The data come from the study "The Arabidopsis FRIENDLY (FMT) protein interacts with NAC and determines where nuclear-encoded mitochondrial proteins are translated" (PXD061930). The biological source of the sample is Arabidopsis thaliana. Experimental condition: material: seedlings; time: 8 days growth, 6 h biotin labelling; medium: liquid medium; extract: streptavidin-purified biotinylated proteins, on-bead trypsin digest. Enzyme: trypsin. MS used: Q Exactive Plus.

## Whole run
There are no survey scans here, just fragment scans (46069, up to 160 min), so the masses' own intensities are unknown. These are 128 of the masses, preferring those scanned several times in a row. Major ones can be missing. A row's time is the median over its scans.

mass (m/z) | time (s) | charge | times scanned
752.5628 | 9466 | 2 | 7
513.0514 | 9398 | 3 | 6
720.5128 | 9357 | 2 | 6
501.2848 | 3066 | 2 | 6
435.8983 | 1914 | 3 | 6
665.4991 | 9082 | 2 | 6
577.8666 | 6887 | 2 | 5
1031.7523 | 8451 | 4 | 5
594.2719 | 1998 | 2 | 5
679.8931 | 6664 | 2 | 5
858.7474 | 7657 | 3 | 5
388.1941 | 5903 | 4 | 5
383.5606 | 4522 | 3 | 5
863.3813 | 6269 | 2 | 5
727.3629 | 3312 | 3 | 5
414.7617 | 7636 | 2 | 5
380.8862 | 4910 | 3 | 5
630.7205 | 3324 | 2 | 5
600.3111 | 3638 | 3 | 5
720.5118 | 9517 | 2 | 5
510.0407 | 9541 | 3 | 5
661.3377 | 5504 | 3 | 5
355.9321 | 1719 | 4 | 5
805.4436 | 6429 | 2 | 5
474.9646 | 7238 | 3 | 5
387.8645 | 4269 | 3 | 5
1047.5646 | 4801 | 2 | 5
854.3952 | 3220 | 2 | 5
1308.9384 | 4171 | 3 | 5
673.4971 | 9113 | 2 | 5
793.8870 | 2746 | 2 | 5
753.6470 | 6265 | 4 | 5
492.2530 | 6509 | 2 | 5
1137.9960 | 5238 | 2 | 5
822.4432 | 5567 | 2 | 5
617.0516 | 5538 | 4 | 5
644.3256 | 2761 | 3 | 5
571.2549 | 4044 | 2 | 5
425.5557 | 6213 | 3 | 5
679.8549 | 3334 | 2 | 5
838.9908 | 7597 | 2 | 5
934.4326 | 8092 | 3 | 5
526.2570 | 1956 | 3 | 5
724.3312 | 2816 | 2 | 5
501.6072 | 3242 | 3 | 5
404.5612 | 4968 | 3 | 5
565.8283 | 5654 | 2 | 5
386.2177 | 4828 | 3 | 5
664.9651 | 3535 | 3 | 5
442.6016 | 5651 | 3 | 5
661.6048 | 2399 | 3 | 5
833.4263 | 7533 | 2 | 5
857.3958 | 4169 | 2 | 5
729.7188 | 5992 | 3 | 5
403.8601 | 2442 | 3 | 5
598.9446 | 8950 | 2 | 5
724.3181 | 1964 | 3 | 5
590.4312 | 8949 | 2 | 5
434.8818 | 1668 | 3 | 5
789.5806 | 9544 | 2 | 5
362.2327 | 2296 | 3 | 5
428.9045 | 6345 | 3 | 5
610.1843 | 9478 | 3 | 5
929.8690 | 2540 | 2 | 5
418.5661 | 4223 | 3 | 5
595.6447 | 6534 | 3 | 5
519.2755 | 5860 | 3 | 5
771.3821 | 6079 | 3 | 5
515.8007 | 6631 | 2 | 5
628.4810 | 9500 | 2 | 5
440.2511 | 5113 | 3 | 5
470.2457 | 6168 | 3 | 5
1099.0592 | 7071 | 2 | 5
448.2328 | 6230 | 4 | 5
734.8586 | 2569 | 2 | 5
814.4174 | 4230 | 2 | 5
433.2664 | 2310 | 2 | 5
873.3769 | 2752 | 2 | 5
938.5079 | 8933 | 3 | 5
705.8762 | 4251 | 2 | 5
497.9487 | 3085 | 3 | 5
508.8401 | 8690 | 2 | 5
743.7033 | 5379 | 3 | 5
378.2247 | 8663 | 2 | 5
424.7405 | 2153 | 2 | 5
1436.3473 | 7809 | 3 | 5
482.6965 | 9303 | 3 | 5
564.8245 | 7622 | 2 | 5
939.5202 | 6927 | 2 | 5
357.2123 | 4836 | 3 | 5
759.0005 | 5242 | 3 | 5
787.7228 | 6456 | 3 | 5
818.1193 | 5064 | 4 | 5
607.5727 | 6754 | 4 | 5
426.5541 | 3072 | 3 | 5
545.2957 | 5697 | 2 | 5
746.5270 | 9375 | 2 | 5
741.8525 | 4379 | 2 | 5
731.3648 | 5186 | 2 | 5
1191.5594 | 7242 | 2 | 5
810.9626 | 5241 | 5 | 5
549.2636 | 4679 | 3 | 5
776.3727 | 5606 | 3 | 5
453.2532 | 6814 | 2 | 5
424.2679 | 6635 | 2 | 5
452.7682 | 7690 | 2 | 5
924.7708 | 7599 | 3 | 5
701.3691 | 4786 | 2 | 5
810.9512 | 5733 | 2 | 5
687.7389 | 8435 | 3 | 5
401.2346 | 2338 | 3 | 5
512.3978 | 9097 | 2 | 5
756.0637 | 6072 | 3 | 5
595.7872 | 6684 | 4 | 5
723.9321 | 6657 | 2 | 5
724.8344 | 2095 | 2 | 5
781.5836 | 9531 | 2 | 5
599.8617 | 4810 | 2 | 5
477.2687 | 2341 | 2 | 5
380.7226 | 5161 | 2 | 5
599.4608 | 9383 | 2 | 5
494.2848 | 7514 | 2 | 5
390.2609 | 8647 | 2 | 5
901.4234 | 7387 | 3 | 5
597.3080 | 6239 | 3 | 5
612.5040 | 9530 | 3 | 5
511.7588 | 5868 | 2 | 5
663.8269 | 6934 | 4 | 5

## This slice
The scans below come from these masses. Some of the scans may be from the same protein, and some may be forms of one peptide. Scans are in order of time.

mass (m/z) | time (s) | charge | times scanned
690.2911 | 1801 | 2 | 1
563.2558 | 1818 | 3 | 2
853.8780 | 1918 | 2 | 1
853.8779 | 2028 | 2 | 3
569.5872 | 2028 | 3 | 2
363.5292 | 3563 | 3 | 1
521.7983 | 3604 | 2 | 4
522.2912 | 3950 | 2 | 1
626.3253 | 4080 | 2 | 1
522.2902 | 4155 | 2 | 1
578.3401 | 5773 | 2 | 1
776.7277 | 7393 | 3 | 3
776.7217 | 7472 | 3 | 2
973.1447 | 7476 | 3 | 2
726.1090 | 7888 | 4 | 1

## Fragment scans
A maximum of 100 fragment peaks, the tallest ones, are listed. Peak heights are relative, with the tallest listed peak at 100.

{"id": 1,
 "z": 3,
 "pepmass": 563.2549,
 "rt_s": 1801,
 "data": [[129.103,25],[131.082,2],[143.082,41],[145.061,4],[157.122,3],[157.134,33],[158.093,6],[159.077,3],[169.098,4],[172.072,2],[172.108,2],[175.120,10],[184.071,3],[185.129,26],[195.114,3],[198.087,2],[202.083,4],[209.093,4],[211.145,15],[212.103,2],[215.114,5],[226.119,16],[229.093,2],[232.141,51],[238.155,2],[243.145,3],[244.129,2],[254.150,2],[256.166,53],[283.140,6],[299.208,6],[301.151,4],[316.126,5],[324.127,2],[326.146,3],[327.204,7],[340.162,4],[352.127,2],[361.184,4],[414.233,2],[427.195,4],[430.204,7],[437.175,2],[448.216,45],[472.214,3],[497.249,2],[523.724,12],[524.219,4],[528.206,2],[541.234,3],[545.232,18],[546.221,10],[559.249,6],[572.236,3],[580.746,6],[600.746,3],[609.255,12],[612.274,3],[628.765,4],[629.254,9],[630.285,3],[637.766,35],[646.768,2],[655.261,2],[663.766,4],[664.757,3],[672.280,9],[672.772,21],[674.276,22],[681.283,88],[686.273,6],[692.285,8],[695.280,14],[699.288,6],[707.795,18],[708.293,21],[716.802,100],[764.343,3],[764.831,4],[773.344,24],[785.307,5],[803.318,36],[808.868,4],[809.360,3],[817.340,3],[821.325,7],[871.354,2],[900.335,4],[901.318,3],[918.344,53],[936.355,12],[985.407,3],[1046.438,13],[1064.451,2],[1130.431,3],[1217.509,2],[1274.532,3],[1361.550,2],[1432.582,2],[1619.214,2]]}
Peptide call: no reliable match

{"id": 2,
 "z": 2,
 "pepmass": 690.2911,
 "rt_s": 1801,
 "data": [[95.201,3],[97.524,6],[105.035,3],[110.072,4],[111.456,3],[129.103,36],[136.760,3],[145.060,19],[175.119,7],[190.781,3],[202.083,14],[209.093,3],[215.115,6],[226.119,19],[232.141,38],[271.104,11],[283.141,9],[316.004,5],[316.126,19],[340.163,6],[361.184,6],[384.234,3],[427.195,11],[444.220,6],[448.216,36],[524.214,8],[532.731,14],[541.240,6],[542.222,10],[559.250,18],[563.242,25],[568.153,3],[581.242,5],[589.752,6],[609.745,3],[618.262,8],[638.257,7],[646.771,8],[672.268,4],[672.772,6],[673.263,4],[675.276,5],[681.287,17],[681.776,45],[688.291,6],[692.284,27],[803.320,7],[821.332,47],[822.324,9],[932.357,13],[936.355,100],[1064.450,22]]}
Peptide call: SGGNKDEEDSEGR, 90%
Source protein: Ankyrin repeat domain-containing protein 2B (AKR2B, Q29Q26) (or a close relative)
Peak annotations: y1 +R at 175.119, y2 +G at 232.141, y3 +E at 361.184, y4 +S at 448.216, y5 +D at 563.242, y6 +E at 692.284, y7 +E at 821.332, y8 +D at 936.355, y9 +K at 1064.450, y9²⁺ at 532.731, y10²⁺ +N at 589.752, y11²⁺ +G at 618.262, y12²⁺ +G at 646.771, b2 +SG at 145.060, b3 +G at 202.083, b4 +N at 316.126, b5 +K at 444.220, b6 +D at 559.250, b7 +E at 688.291, b9 +ED at 932.357, y2-NH3 at 215.115, y7-H2O at 803.320, y9-NH3²⁺ at 524.214, y10-NH3²⁺ at 581.242, y11-NH3²⁺ at 609.745, y12-NH3²⁺ at 638.257, b5-NH3 at 427.195, b6-H2O at 541.240, b6-NH3 at 542.222, prec-H2O²⁺ at 681.287, prec-NH3²⁺ at 681.776

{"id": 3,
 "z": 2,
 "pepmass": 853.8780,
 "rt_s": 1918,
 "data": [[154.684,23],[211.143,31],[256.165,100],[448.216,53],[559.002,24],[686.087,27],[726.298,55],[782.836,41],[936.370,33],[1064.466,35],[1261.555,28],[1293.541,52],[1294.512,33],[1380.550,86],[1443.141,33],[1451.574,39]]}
Relative to scan 2, the neutral mass is about 327.17 Da heavier. Shared peaks include that scan's y4, y8 and y9.
Peptide call: AALASGGN(deam)KDEEDSEGR, 85%
Source protein: Ankyrin repeat domain-containing protein 2B (AKR2B, Q29Q26) (or a close relative)
Peak annotations: y4 at 448.216, y8 at 936.370, y9 +K at 1064.466, y12 +GGN(deam) at 1293.541, y13 +S at 1380.550, y14 +A at 1451.574, y14²⁺ at 726.298, y15²⁺ +L at 782.836, b3 +AAL at 256.165

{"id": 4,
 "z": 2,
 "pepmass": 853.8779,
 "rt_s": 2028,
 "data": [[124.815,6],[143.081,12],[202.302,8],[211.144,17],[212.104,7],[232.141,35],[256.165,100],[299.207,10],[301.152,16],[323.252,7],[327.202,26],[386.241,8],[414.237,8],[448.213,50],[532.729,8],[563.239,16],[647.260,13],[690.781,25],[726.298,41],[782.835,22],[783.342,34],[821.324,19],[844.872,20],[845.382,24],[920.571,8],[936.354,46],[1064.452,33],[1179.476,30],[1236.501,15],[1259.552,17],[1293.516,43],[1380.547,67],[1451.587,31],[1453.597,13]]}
Same precursor as scan 3, but 2 min later. Shared peaks include that scan's y4, y8, y9, y12, y13, y14, y14²⁺ and y15²⁺.
Peptide call: AALASGGN(deam)KDEEDSEGR, 99%
Source protein: Ankyrin repeat domain-containing protein 2B (AKR2B, Q29Q26) (or a close relative)
Peak annotations: y2 +GR at 232.141, y4 +SE at 448.213, y5 +D at 563.239, y7 +EE at 821.324, y8 +D at 936.354, y9 +K at 1064.452, y9²⁺ at 532.729, y10 +N(deam) at 1179.476, y11 +G at 1236.501, y12 +G at 1293.516, y12²⁺ at 647.260, y13 +S at 1380.547, y13²⁺ at 690.781, y14 +A at 1451.587, y14²⁺ at 726.298, y15²⁺ +L at 782.835, b2 +AA at 143.081, b3 +L at 256.165, b4 +A at 327.202, b5 +S at 414.237, b13 at 1259.552, a4 at 299.207, a5 at 386.241, prec-H2O²⁺ at 844.872, internal GN(deam)K at 301.152, y15²⁺ iso1 at 783.342

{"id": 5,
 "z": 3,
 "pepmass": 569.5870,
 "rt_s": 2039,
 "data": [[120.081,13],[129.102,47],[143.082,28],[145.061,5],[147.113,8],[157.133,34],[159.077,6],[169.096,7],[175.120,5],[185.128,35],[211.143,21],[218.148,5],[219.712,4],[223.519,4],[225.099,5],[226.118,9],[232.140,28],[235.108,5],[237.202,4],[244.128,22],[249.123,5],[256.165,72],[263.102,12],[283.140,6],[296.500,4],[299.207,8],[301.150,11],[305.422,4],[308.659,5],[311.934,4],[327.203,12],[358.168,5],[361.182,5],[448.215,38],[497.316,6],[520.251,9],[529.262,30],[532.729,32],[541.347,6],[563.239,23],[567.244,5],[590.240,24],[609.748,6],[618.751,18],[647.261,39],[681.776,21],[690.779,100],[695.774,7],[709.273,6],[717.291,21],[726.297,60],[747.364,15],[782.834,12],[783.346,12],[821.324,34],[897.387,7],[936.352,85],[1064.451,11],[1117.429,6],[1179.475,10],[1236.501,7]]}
The same neutral mass as scan 4, in a different charge state and at about the same time. Shared peaks include that scan's y9, y9²⁺, y10, y11, y12²⁺, y13²⁺, y14²⁺ and y15²⁺.
Peptide call: AALASGGN(deam)KDEEDSEGR, 99%
Source protein: Ankyrin repeat domain-containing protein 2B (AKR2B, Q29Q26) (or a close relative)
Peak annotations: y1 +R at 175.120, y2 +G at 232.140, y3 +E at 361.182, y4 +S at 448.215, y5 +D at 563.239, y7 +EE at 821.324, y8 +D at 936.352, y9 +K at 1064.451, y9²⁺ at 532.729, y10 +N(deam) at 1179.475, y10²⁺ at 590.240, y11 +G at 1236.501, y11²⁺ at 618.751, y12²⁺ +G at 647.261, y13²⁺ +S at 690.779, y14²⁺ +A at 726.297, y15²⁺ +L at 782.834, b2 +AA at 143.082, b3 +L at 256.165, b4 +A at 327.203, y11-H2O²⁺ at 609.748, y13-H2O²⁺ at 681.776, y14-H2O²⁺ at 717.291, a4 at 299.207, internal SG at 145.061, internal AL-CO at 157.133, internal AS at 159.077, internal AL at 185.128, internal N(deam)K at 244.128, internal GN(deam)K at 301.150

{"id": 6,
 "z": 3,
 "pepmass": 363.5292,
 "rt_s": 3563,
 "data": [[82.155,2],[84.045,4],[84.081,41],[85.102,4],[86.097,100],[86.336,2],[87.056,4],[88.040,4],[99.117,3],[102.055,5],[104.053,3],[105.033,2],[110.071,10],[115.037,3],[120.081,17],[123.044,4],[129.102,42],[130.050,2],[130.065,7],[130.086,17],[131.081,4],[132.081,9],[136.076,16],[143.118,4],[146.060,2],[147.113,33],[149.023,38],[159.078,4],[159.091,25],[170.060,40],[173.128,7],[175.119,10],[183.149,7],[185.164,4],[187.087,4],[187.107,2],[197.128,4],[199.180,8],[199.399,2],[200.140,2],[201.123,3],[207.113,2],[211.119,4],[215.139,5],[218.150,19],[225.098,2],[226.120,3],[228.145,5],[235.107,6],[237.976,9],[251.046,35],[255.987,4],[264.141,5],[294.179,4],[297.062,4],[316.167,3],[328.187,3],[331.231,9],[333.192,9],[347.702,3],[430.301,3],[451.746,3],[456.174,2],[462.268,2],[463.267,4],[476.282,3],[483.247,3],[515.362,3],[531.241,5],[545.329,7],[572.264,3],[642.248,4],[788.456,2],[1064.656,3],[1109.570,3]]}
Peptide call: WNDKDVLAK, 99%
Source protein: Ankyrin repeat domain-containing protein 2B (AKR2B, Q29Q26)
Peak annotations: y1 +K at 147.113, y2 +A at 218.150, y3 +L at 331.231, y4 +V at 430.301, y5 +D at 545.329, y7 +DK at 788.456, y8²⁺ +N at 451.746, y1-H2O at 129.102, y1-NH3 at 130.086, y2-H2O at 200.140, y2-NH3 at 201.123, b5-NH3 at 642.248, internal DVL at 328.187, imm K-NH3 at 84.081, imm L/I at 86.097, imm N at 87.056, imm D at 88.040, imm W at 159.091

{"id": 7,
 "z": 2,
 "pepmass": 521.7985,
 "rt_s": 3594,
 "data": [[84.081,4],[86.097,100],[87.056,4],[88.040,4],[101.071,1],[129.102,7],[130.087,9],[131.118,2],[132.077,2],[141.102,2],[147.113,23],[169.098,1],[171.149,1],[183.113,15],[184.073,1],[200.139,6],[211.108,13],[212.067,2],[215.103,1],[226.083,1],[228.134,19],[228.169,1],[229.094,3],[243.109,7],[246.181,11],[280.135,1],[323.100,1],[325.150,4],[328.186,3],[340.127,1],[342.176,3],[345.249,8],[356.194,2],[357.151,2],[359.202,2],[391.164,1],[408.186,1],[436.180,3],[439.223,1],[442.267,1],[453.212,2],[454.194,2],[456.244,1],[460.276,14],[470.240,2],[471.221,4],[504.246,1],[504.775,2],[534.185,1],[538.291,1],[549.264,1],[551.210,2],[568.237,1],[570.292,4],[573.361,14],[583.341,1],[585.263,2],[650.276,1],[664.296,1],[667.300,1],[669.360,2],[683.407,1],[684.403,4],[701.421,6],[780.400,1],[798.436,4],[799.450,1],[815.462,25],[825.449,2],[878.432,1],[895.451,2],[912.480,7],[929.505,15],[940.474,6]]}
Peptide call: LNNQLDVVK, 99%
Source protein: Ankyrin repeat domain-containing protein 2B (AKR2B, Q29Q26)
Peak annotations: y1 +K at 147.113, y2 +V at 246.181, y3 +V at 345.249, y4 +D at 460.276, y5 +L at 573.361, y6 +Q at 701.421, y7 +N at 815.462, y8 +N at 929.505, b2 +LN at 228.134, b3 +N at 342.176, b4 +Q at 470.240, y1-H2O at 129.102, y1-NH3 at 130.087, y2-H2O at 228.169, y4-H2O at 442.267, y6-H2O at 683.407, y7-NH3 at 798.436, y8-NH3 at 912.480, b2-NH3 at 211.108, b3-NH3 at 325.150, b4-NH3 at 453.212, a2 at 200.139, internal DV at 215.103, internal NN at 229.094, internal NQ at 243.109, internal LDV at 328.186, internal NQL at 356.194, internal NNQ at 357.151, internal QLDV at 456.244, internal NQLD at 471.221, imm K-NH3 at 84.081, imm L/I at 86.097, imm N at 87.056, imm D at 88.040, imm Q at 101.071

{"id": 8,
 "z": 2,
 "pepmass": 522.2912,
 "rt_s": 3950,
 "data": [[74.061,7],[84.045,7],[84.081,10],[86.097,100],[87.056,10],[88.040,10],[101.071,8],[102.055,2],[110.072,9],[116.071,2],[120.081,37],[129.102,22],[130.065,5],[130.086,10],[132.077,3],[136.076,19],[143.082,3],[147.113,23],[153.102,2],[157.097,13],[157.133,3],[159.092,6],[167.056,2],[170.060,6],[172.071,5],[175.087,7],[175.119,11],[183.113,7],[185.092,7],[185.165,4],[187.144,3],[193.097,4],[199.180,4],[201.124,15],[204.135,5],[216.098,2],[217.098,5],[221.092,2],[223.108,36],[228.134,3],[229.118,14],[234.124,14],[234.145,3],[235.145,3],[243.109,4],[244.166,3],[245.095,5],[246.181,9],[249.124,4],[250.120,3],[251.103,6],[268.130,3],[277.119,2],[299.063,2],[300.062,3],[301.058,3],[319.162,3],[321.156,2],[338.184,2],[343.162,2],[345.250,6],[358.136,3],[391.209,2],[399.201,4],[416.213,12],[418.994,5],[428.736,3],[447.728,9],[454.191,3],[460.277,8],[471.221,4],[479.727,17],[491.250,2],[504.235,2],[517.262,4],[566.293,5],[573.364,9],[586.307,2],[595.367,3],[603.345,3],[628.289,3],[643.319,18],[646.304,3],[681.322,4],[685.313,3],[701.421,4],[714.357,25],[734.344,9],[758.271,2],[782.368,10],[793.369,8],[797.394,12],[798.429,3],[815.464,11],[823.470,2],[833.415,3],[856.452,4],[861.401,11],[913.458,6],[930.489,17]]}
Against scan 7, the neutral mass is about 0.99 Da heavier. Recurring here: that scan's y1, y2, y3, y4, y5, y6 and y7. Moved by the same mass: that scan's b2 to 229.118, b3 to 343.162, b4 to 471.221, y8 to 930.489.
Peptide call: LN(deam)NQLDVVK, 99%
Source protein: Ankyrin repeat domain-containing protein 2B (AKR2B, Q29Q26)
Peak annotations: y1 +K at 147.113, y2 +V at 246.181, y3 +V at 345.250, y4 +D at 460.277, y5 +L at 573.364, y6 +Q at 701.421, y7 +N at 815.464, y8 +N(deam) at 930.489, b2 +LN(deam) at 229.118, b3 +N at 343.162, b4 +Q at 471.221, y1-H2O at 129.102, y1-NH3 at 130.086, y8-NH3 at 913.458, b4-NH3 at 454.191, b5-H2O at 566.293, b6-H2O at 681.322, a2 at 201.124, internal N(deam)NQ at 358.136, imm Q-NH3 at 84.045, imm K-NH3 at 84.081, imm L/I at 86.097, imm N at 87.056, imm D at 88.040, imm Q at 101.071

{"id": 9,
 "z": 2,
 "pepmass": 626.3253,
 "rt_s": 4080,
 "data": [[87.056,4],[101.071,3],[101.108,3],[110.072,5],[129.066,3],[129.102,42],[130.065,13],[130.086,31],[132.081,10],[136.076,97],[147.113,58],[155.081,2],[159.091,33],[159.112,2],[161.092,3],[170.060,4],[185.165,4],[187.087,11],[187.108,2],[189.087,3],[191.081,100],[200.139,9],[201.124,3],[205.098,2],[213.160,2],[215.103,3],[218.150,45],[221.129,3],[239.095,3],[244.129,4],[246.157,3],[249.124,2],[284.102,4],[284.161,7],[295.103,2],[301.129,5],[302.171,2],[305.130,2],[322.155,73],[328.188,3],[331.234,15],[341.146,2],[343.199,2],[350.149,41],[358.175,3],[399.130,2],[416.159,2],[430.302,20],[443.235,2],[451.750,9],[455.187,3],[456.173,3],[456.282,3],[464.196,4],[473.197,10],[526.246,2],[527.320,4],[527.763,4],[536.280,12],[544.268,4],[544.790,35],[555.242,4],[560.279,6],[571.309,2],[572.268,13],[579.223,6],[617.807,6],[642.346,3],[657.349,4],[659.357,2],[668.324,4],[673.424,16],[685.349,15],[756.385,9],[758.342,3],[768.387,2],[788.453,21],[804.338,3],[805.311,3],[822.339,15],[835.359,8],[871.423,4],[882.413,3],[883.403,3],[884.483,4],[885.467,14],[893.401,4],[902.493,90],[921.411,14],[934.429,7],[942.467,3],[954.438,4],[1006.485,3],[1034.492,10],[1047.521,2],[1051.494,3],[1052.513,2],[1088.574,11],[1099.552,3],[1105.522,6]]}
Compared with scan 6, the neutral mass is about 163.07 Da heavier. Shared peaks include that scan's y1, y2, y3, y4, y7 and y8²⁺.
Peptide call: YWNDKDVLAK, 99%
Source protein: Ankyrin repeat domain-containing protein 2B (AKR2B, Q29Q26)
Peak annotations: y1 +K at 147.113, y2 +A at 218.150, y3 +L at 331.234, y4 +V at 430.302, y6 +KD at 673.424, y7 +D at 788.453, y8 +N at 902.493, y8²⁺ at 451.750, y9 +W at 1088.574, y9²⁺ at 544.790, b2 +YW at 350.149, b3 +N at 464.196, b4 +D at 579.223, b6 +KD at 822.339, b7 +V at 921.411, b8 +L at 1034.492, b9 +A at 1105.522, y1-H2O at 129.102, y1-NH3 at 130.086, y2-H2O at 200.139, y2-NH3 at 201.124, y5-H2O at 527.320, y8-H2O at 884.483, y8-NH3 at 885.467, y8-NH3²⁺ at 443.235, y9-NH3²⁺ at 536.280, b6-H2O at 804.338, b6-NH3 at 805.311, b9-H2O²⁺ at 544.268, a2 at 322.155, prec-NH3²⁺ at 617.807, internal VL-CO at 185.165, internal DV-CO at 187.108, internal VL at 213.160, internal DV at 215.103, internal DK at 244.129, internal WN at 301.129, internal DVL at 328.188, internal KDV at 343.199, internal NDK at 358.175, internal WND at 416.159, internal KDVL at 456.282, internal NDKD at 473.197, imm N at 87.056, imm K at 101.108, imm Y at 136.076, imm W at 159.091

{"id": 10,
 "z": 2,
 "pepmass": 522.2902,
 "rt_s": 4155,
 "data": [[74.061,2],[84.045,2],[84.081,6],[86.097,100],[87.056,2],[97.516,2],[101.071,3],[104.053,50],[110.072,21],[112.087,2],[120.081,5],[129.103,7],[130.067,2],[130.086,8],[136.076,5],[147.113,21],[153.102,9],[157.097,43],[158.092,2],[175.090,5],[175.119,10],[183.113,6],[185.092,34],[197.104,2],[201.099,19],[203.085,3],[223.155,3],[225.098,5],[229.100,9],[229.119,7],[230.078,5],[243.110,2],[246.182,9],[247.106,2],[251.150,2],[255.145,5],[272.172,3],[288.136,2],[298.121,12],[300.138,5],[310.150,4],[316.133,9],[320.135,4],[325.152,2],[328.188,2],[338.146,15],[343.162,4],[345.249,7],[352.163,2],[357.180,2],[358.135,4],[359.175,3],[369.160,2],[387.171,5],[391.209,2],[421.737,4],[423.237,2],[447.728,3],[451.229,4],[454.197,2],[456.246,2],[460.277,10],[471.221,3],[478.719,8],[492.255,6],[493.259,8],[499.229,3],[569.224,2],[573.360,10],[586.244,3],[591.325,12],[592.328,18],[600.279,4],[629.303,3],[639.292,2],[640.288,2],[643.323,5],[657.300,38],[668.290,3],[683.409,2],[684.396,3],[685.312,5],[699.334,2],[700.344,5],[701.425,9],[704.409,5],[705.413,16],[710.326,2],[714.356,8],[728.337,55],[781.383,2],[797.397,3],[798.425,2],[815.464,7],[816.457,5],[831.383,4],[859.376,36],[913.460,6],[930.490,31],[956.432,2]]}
The same precursor as scan 8, but 3 min later. Shared peaks include that scan's y1, y2, y3, y4, y5, y6, y7 and y8.
Peptide call: LN(deam)NQLDVVK, 99%
Source protein: Ankyrin repeat domain-containing protein 2B (AKR2B, Q29Q26)
Peak annotations: y1 +K at 147.113, y2 +V at 246.182, y3 +V at 345.249, y4 +D at 460.277, y5 +L at 573.360, y6 +Q at 701.425, y7 +N at 815.464, y8 +N(deam) at 930.490, b2 +LN(deam) at 229.119, b3 +N at 343.162, b4 +Q at 471.221, b6 +LD at 699.334, y1-H2O at 129.103, y1-NH3 at 130.086, y6-H2O at 683.409, y6-NH3 at 684.396, y8-NH3 at 913.460, b3-H2O at 325.152, b4-NH3 at 454.197, internal LDV at 328.188, internal QLD at 357.180, internal N(deam)NQ at 358.135, internal QLDV at 456.246, imm Q-NH3 at 84.045, imm K-NH3 at 84.081, imm L/I at 86.097, imm N at 87.056, imm Q at 101.071

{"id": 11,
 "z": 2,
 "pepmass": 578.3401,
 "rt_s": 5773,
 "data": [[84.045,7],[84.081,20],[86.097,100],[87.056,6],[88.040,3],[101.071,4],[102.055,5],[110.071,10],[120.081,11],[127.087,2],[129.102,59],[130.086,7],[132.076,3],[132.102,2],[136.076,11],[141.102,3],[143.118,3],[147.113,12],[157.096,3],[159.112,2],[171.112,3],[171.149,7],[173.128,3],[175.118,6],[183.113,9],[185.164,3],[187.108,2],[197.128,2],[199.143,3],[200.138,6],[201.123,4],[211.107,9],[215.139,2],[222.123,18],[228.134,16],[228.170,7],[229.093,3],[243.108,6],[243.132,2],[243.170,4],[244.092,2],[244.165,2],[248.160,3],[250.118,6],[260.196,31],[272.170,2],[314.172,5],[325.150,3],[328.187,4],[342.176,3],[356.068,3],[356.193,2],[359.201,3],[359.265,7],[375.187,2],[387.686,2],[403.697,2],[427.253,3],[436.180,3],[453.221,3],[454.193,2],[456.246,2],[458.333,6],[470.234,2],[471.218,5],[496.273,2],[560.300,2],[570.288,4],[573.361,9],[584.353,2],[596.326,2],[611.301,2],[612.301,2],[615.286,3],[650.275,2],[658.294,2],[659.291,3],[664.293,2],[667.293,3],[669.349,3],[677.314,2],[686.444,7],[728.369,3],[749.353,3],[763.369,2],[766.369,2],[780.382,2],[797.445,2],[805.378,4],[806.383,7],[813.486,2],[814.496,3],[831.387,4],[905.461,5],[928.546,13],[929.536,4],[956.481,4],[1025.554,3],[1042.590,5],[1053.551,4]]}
Against scan 7, this peptide measures about 113.08 Da heavier. Recurring here: scan 7's b2, b3 and b4. Moved by the same mass: scan 7's y1 to 260.196 (y2 here), y2 to 359.265 (y3 here), y3 to 458.333 (y4 here), y4 to 573.361 (y5 here), y5 to 686.444 (y6 here).
Peptide call: LNNQLDVVKL, 99%
Source protein: Ankyrin repeat domain-containing protein 2B (AKR2B, Q29Q26)
Peak annotations: y1 +L at 132.102, y2 +K at 260.196, y3 +V at 359.265, y4 +V at 458.333, y5 +D at 573.361, y6 +L at 686.444, y7 +Q at 814.496, y8 +N at 928.546, y9 +N at 1042.590, b2 +LN at 228.134, b3 +N at 342.176, b4 +Q at 470.234, y2-NH3 at 243.170, y9-NH3 at 1025.554, b2-NH3 at 211.107, b3-NH3 at 325.150, b7-NH3 at 780.382, a2 at 200.138, internal DVV at 314.172, internal LDV at 328.187, internal NQL at 356.193, internal LDVV at 427.253, internal QLDV at 456.246, internal NQLD at 471.218, imm Q-NH3 at 84.045, imm K-NH3 at 84.081, imm L/I at 86.097, imm N at 87.056, imm D at 88.040, imm Q at 101.071

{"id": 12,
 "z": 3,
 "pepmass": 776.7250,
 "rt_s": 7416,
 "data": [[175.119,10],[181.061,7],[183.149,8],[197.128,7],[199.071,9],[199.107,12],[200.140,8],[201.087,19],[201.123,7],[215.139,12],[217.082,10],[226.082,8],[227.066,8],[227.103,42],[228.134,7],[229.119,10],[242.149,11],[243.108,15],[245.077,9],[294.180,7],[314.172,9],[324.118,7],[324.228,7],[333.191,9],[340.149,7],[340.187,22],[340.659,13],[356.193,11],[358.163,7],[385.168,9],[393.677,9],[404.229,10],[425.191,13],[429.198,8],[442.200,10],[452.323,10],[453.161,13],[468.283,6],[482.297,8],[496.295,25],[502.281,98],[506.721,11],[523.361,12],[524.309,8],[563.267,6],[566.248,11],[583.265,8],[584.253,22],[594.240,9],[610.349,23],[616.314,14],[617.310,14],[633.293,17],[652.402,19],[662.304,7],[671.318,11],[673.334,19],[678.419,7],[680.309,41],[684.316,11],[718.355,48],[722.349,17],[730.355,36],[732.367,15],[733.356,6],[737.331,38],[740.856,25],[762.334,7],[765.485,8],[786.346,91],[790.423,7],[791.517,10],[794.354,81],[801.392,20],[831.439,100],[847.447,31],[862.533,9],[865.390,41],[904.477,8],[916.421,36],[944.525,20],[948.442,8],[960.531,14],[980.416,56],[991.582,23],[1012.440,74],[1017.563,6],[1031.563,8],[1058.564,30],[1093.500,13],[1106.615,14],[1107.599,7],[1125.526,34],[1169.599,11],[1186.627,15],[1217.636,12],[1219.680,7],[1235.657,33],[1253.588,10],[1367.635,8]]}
Peptide call: EDPELKPILAEIDAGGPSAM(ox)MK, 50% or EDPELKPILAEIDAGGPSAMM(ox)K, 40%
Positional isomers that this scan does not fully resolve.
Source protein: Ankyrin repeat domain-containing protein 2B (AKR2B, Q29Q26)
Peak annotations for the leading candidate: y3 +M(ox)MK at 425.191, y6 +PSA at 680.309, y6²⁺ at 340.659, y7 +G at 737.331, y8 +G at 794.354, y9 +A at 865.390, y10 +D at 980.416, y11 +I at 1093.500, b2 +ED at 245.077, b5 +PEL at 584.253, b10 at 1106.615, b11 +E at 1235.657, y6-CH4SO at 616.314, y6-H2O at 662.304, y7-CH4SO at 673.334, y8-CH4SO at 730.355, y9-CH4SO at 801.392, y10-CH4SO at 916.421, b2-H2O at 227.066, b3-H2O at 324.118, b4-H2O at 453.161, b5-H2O at 566.248, b8-H2O at 904.477, b9-H2O at 1017.563, b11-H2O at 1217.636, a2 at 217.082, internal LAE at 314.172, internal PIL at 324.228, internal EID-H2O at 340.149, internal PEL at 340.187, internal EID at 358.163, internal AEID at 429.198, internal LKPI at 452.323, internal PELK at 468.283, internal PILAE at 524.309, internal PELKPI at 678.419

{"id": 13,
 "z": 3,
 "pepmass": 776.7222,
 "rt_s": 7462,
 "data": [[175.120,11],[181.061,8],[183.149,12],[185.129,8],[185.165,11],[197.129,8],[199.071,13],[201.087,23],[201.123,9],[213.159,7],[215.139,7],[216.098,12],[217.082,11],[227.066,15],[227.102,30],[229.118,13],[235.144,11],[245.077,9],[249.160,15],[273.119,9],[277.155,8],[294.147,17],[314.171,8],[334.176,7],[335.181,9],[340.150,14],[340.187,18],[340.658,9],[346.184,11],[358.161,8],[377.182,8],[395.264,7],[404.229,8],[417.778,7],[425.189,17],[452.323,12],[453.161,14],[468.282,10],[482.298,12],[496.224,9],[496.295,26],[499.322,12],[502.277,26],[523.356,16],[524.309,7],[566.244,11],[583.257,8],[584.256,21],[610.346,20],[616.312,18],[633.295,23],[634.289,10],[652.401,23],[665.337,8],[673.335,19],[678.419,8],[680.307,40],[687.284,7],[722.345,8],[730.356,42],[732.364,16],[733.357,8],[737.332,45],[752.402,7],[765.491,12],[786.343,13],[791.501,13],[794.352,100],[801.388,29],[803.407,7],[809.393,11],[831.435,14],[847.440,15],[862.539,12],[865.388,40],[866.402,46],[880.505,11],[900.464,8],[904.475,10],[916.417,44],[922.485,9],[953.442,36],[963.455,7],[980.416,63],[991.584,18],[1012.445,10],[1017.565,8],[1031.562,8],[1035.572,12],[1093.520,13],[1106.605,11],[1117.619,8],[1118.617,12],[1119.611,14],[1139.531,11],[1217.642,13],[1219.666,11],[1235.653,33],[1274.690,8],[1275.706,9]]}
Peptide call: EDPELKPILAEIDAGGPSAMM(ox)K, 95%
Source protein: Ankyrin repeat domain-containing protein 2B (AKR2B, Q29Q26)
Peak annotations: y2 +M(ox)K at 294.147, y3 +M at 425.189, y4 +A at 496.224, y5 +S at 583.257, y6 +P at 680.307, y6²⁺ at 340.658, y7 +G at 737.332, y8 +G at 794.352, y9 +A at 865.388, y10 +D at 980.416, b2 +ED at 245.077, b5 +PEL at 584.256, b7 +KP at 809.393, b8 +I at 922.485, b9 +L at 1035.572, b10 +A at 1106.605, b11 +E at 1235.653, y6-CH4SO at 616.312, y7-CH4SO at 673.335, y8-CH4SO at 730.356, y9-CH4SO at 801.388, y10-CH4SO at 916.417, b2-H2O at 227.066, b4-H2O at 453.161, b5-H2O at 566.244, b8-H2O at 904.475, b9-H2O at 1017.565, b11-H2O at 1217.642, a2 at 217.082, internal LAE at 314.171, internal EID-H2O at 340.150, internal PEL at 340.187, internal EID at 358.161, internal PILA at 395.264, internal LKPI at 452.323, internal PELK at 468.282, internal PILAE at 524.309, internal PELKPI at 678.419

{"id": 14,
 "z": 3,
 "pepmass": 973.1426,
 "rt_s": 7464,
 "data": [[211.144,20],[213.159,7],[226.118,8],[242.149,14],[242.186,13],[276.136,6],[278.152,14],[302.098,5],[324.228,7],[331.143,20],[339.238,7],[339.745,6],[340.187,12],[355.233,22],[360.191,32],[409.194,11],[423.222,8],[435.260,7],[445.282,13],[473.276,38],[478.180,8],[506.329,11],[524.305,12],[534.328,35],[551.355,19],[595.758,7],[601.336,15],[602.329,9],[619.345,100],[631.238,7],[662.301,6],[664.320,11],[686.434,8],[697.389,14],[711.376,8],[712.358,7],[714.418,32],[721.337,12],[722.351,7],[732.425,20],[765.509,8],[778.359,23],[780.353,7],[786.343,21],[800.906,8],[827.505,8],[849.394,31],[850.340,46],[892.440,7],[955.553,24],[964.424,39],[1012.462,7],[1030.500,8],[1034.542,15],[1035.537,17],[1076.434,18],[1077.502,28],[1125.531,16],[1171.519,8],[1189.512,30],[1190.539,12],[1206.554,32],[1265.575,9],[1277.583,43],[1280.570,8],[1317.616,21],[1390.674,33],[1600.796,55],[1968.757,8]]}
Peptide call: MAQM(ox)KEDPELKPILAEIDAGGPSAMMK, 95% or M(ox)AQMKEDPELKPILAEIDAGGPSAMMK, 5%
Positional isomers that this scan does not fully resolve.
Source protein: Ankyrin repeat domain-containing protein 2B (AKR2B, Q29Q26)
Peak annotations for the leading candidate: y2 +MK at 278.152, y3 +M at 409.194, y6 +PSA at 664.320, y7 +G at 721.337, y8 +G at 778.359, y9 +A at 849.394, y10 +D at 964.424, y11 +I at 1077.502, y12 +E at 1206.554, y13 +A at 1277.583, y14 +L at 1390.674, y16 +PI at 1600.796, y16²⁺ at 800.906, y20²⁺ at 1034.542, b3 +MAQ at 331.143, b4 +M(ox) at 478.180, b7 +KED at 850.340, b9 +PE at 1076.434, b10 +L at 1189.512, b11 +K at 1317.616, b7-CH4SO at 786.343, b10-H2O at 1171.519, internal PI at 211.144, internal LK at 242.186, internal M(ox)K at 276.136, internal PIL at 324.228, internal LKP at 339.238, internal PEL at 340.187, internal PILAE at 524.305

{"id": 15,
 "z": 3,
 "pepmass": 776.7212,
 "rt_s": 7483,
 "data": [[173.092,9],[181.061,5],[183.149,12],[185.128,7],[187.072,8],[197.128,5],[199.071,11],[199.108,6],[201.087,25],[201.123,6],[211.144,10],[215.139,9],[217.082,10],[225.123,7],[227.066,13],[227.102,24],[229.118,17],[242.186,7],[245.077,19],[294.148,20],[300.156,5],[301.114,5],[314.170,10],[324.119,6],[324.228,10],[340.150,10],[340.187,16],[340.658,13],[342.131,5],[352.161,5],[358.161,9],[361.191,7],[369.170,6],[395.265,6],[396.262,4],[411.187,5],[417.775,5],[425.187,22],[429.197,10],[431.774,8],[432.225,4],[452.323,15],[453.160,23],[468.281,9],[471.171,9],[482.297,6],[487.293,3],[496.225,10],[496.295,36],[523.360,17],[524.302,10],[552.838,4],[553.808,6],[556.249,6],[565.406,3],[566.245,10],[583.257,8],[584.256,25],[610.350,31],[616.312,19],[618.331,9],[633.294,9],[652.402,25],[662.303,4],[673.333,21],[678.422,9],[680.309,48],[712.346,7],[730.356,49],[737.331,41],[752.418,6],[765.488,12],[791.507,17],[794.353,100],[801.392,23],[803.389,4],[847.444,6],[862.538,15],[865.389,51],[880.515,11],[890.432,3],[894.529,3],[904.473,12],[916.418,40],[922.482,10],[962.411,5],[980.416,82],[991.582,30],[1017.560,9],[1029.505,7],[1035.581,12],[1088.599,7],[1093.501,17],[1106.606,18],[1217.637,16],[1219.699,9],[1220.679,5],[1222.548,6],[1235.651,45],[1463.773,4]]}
Same precursor as scan 13 and at about the same time. Recurring here: that scan's y4, y5, y6, y6²⁺, y7, y8, y9 and y10.
Peptide call: EDPELKPILAEIDAGGPSAMM(ox)K, 95%
Source protein: Ankyrin repeat domain-containing protein 2B (AKR2B, Q29Q26)
Peak annotations: y2 +M(ox)K at 294.148, y3 +M at 425.187, y4 +A at 496.225, y5 +S at 583.257, y6 +P at 680.309, y6²⁺ at 340.658, y7 +G at 737.331, y7²⁺ at 369.170, y8 +G at 794.353, y9 +A at 865.389, y10 +D at 980.416, y11 +I at 1093.501, y12 +E at 1222.548, b2 +ED at 245.077, b3 +P at 342.131, b4 +E at 471.171, b5 +L at 584.256, b6 +K at 712.346, b8 +PI at 922.482, b10 +LA at 1106.606, b10²⁺ at 553.808, b11 +E at 1235.651, b11²⁺ at 618.331, b13 +ID at 1463.773, y3-CH4SO at 361.191, y4-CH4SO at 432.225, y6-CH4SO at 616.312, y6-H2O at 662.303, y7-CH4SO at 673.333, y8-CH4SO at 730.356, y9-CH4SO at 801.392, y10-CH4SO at 916.418, y10-H2O at 962.411, y11-CH4SO at 1029.505, b2-H2O at 227.066, b3-H2O at 324.119, b4-H2O at 453.160, b5-H2O at 566.245, b8-H2O at 904.473, b9-H2O at 1017.560, b10-H2O at 1088.599, b11-H2O at 1217.637, a2 at 217.082, internal AE-CO at 173.092, internal PI-CO at 183.149, internal LA at 185.128, internal DA at 187.072, internal PE-CO at 199.108, internal AE at 201.087, internal ID-CO at 201.123, internal PI at 211.144, internal PE at 227.102, internal ID at 229.118, internal LK at 242.186, internal IDA at 300.156, internal DAGG at 301.114, internal LAE at 314.170, internal PIL at 324.228, internal EID-H2O at 340.150, internal PEL at 340.187, internal EID at 358.161, internal PILA at 395.265, internal AEID at 429.197, internal LKPI at 452.323, internal PELK at 468.281, internal PELKPI at 678.422

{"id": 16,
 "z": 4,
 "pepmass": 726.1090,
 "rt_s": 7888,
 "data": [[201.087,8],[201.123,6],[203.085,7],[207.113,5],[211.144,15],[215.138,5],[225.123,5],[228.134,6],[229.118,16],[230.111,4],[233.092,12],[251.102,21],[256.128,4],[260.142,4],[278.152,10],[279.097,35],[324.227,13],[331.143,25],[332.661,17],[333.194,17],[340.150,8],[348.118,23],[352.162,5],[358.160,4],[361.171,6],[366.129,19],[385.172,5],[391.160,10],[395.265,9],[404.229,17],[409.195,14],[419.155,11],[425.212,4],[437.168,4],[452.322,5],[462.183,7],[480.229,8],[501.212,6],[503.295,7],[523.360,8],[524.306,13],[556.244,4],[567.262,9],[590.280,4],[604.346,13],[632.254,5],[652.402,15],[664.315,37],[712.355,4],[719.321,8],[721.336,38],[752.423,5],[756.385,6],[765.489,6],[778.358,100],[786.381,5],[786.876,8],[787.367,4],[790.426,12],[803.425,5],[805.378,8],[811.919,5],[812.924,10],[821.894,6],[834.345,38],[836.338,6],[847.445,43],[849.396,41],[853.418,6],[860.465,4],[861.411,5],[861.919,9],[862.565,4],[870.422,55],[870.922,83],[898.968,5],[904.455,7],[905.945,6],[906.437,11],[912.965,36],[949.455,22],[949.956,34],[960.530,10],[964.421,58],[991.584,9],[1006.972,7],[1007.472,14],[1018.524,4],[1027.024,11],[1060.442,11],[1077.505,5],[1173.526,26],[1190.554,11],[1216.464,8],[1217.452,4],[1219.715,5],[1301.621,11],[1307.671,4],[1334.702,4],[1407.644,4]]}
Against scan 14, the neutral mass is about 16.00 Da lighter. Shared peaks include that scan's y2, y3, y6, y7, y8, y9, y10 and y11. Shifted by that mass: scan 14's b4 to 462.183, b7 to 834.345, b9 to 1060.442, b10 to 1173.526, b11 to 1301.621.
Peptide call: MAQMKEDPELKPILAEIDAGGPSAMMK, 99%
Source protein: Ankyrin repeat domain-containing protein 2B (AKR2B, Q29Q26)
Peak annotations: y2 +MK at 278.152, y3 +M at 409.195, y4 +A at 480.229, y5 +S at 567.262, y6 +P at 664.315, y6²⁺ at 332.661, y7 +G at 721.336, y7²⁺ at 361.171, y8 +G at 778.358, y9 +A at 849.396, y10 +D at 964.421, y11 +I at 1077.505, b2 +MA at 203.085, b3 +Q at 331.143, b4 +M at 462.183, b5 +K at 590.280, b6 +E at 719.321, b7 +D at 834.345, b9 +PE at 1060.442, b10 +L at 1173.526, b11 +K at 1301.621, b13²⁺ +PI at 756.385, b14²⁺ +L at 812.924, b16²⁺ +AE at 912.965, b18²⁺ +ID at 1027.024, y2-H2O at 260.142, y7-H2O²⁺ at 352.162, b16-NH3²⁺ at 904.455, internal AE at 201.087, internal ID-CO at 201.123, internal PI at 211.144, internal ID at 229.118, internal PSA at 256.128, internal PIL at 324.227, internal EID-H2O at 340.150, internal EID at 358.160, internal PILA at 395.265, internal LKPI at 452.322, internal PILAE at 524.306

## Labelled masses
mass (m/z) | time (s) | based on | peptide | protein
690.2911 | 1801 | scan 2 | SGGNKDEEDSEGR | AKR2B (or a close relative)
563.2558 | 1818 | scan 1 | unknown | -
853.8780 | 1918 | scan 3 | AALASGGN(deam)KDEEDSEGR | AKR2B (or a close relative)
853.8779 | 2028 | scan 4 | AALASGGN(deam)KDEEDSEGR | AKR2B (or a close relative)
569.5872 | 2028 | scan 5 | AALASGGN(deam)KDEEDSEGR | AKR2B (or a close relative)
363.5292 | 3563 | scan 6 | WNDKDVLAK | AKR2B
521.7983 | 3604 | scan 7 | LNNQLDVVK | AKR2B
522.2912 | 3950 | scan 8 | LN(deam)NQLDVVK | AKR2B
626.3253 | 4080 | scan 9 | YWNDKDVLAK | AKR2B
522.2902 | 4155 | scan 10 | LN(deam)NQLDVVK | AKR2B
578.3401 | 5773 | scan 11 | LNNQLDVVKL | AKR2B
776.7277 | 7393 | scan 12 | EDPELKPILAEIDAGGPSAM(ox)MK (site uncertain) | AKR2B
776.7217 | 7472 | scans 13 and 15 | EDPELKPILAEIDAGGPSAMM(ox)K | AKR2B
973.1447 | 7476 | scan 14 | MAQM(ox)KEDPELKPILAEIDAGGPSAMMK (site uncertain) | AKR2B
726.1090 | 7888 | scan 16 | MAQMKEDPELKPILAEIDAGGPSAMMK | AKR2B

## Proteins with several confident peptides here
- Scans 2, 3, 4, 5, 6, 7, 8, 9, 10, 11, 12, 13, 14, 15 and 16: 8 peptides of Ankyrin repeat domain-containing protein 2B (AKR2B, Q29Q26). These scans cover residues 156-192, 238-254 and 328-337 of its 344 residues. 2 of the peptides could also come from a close relative.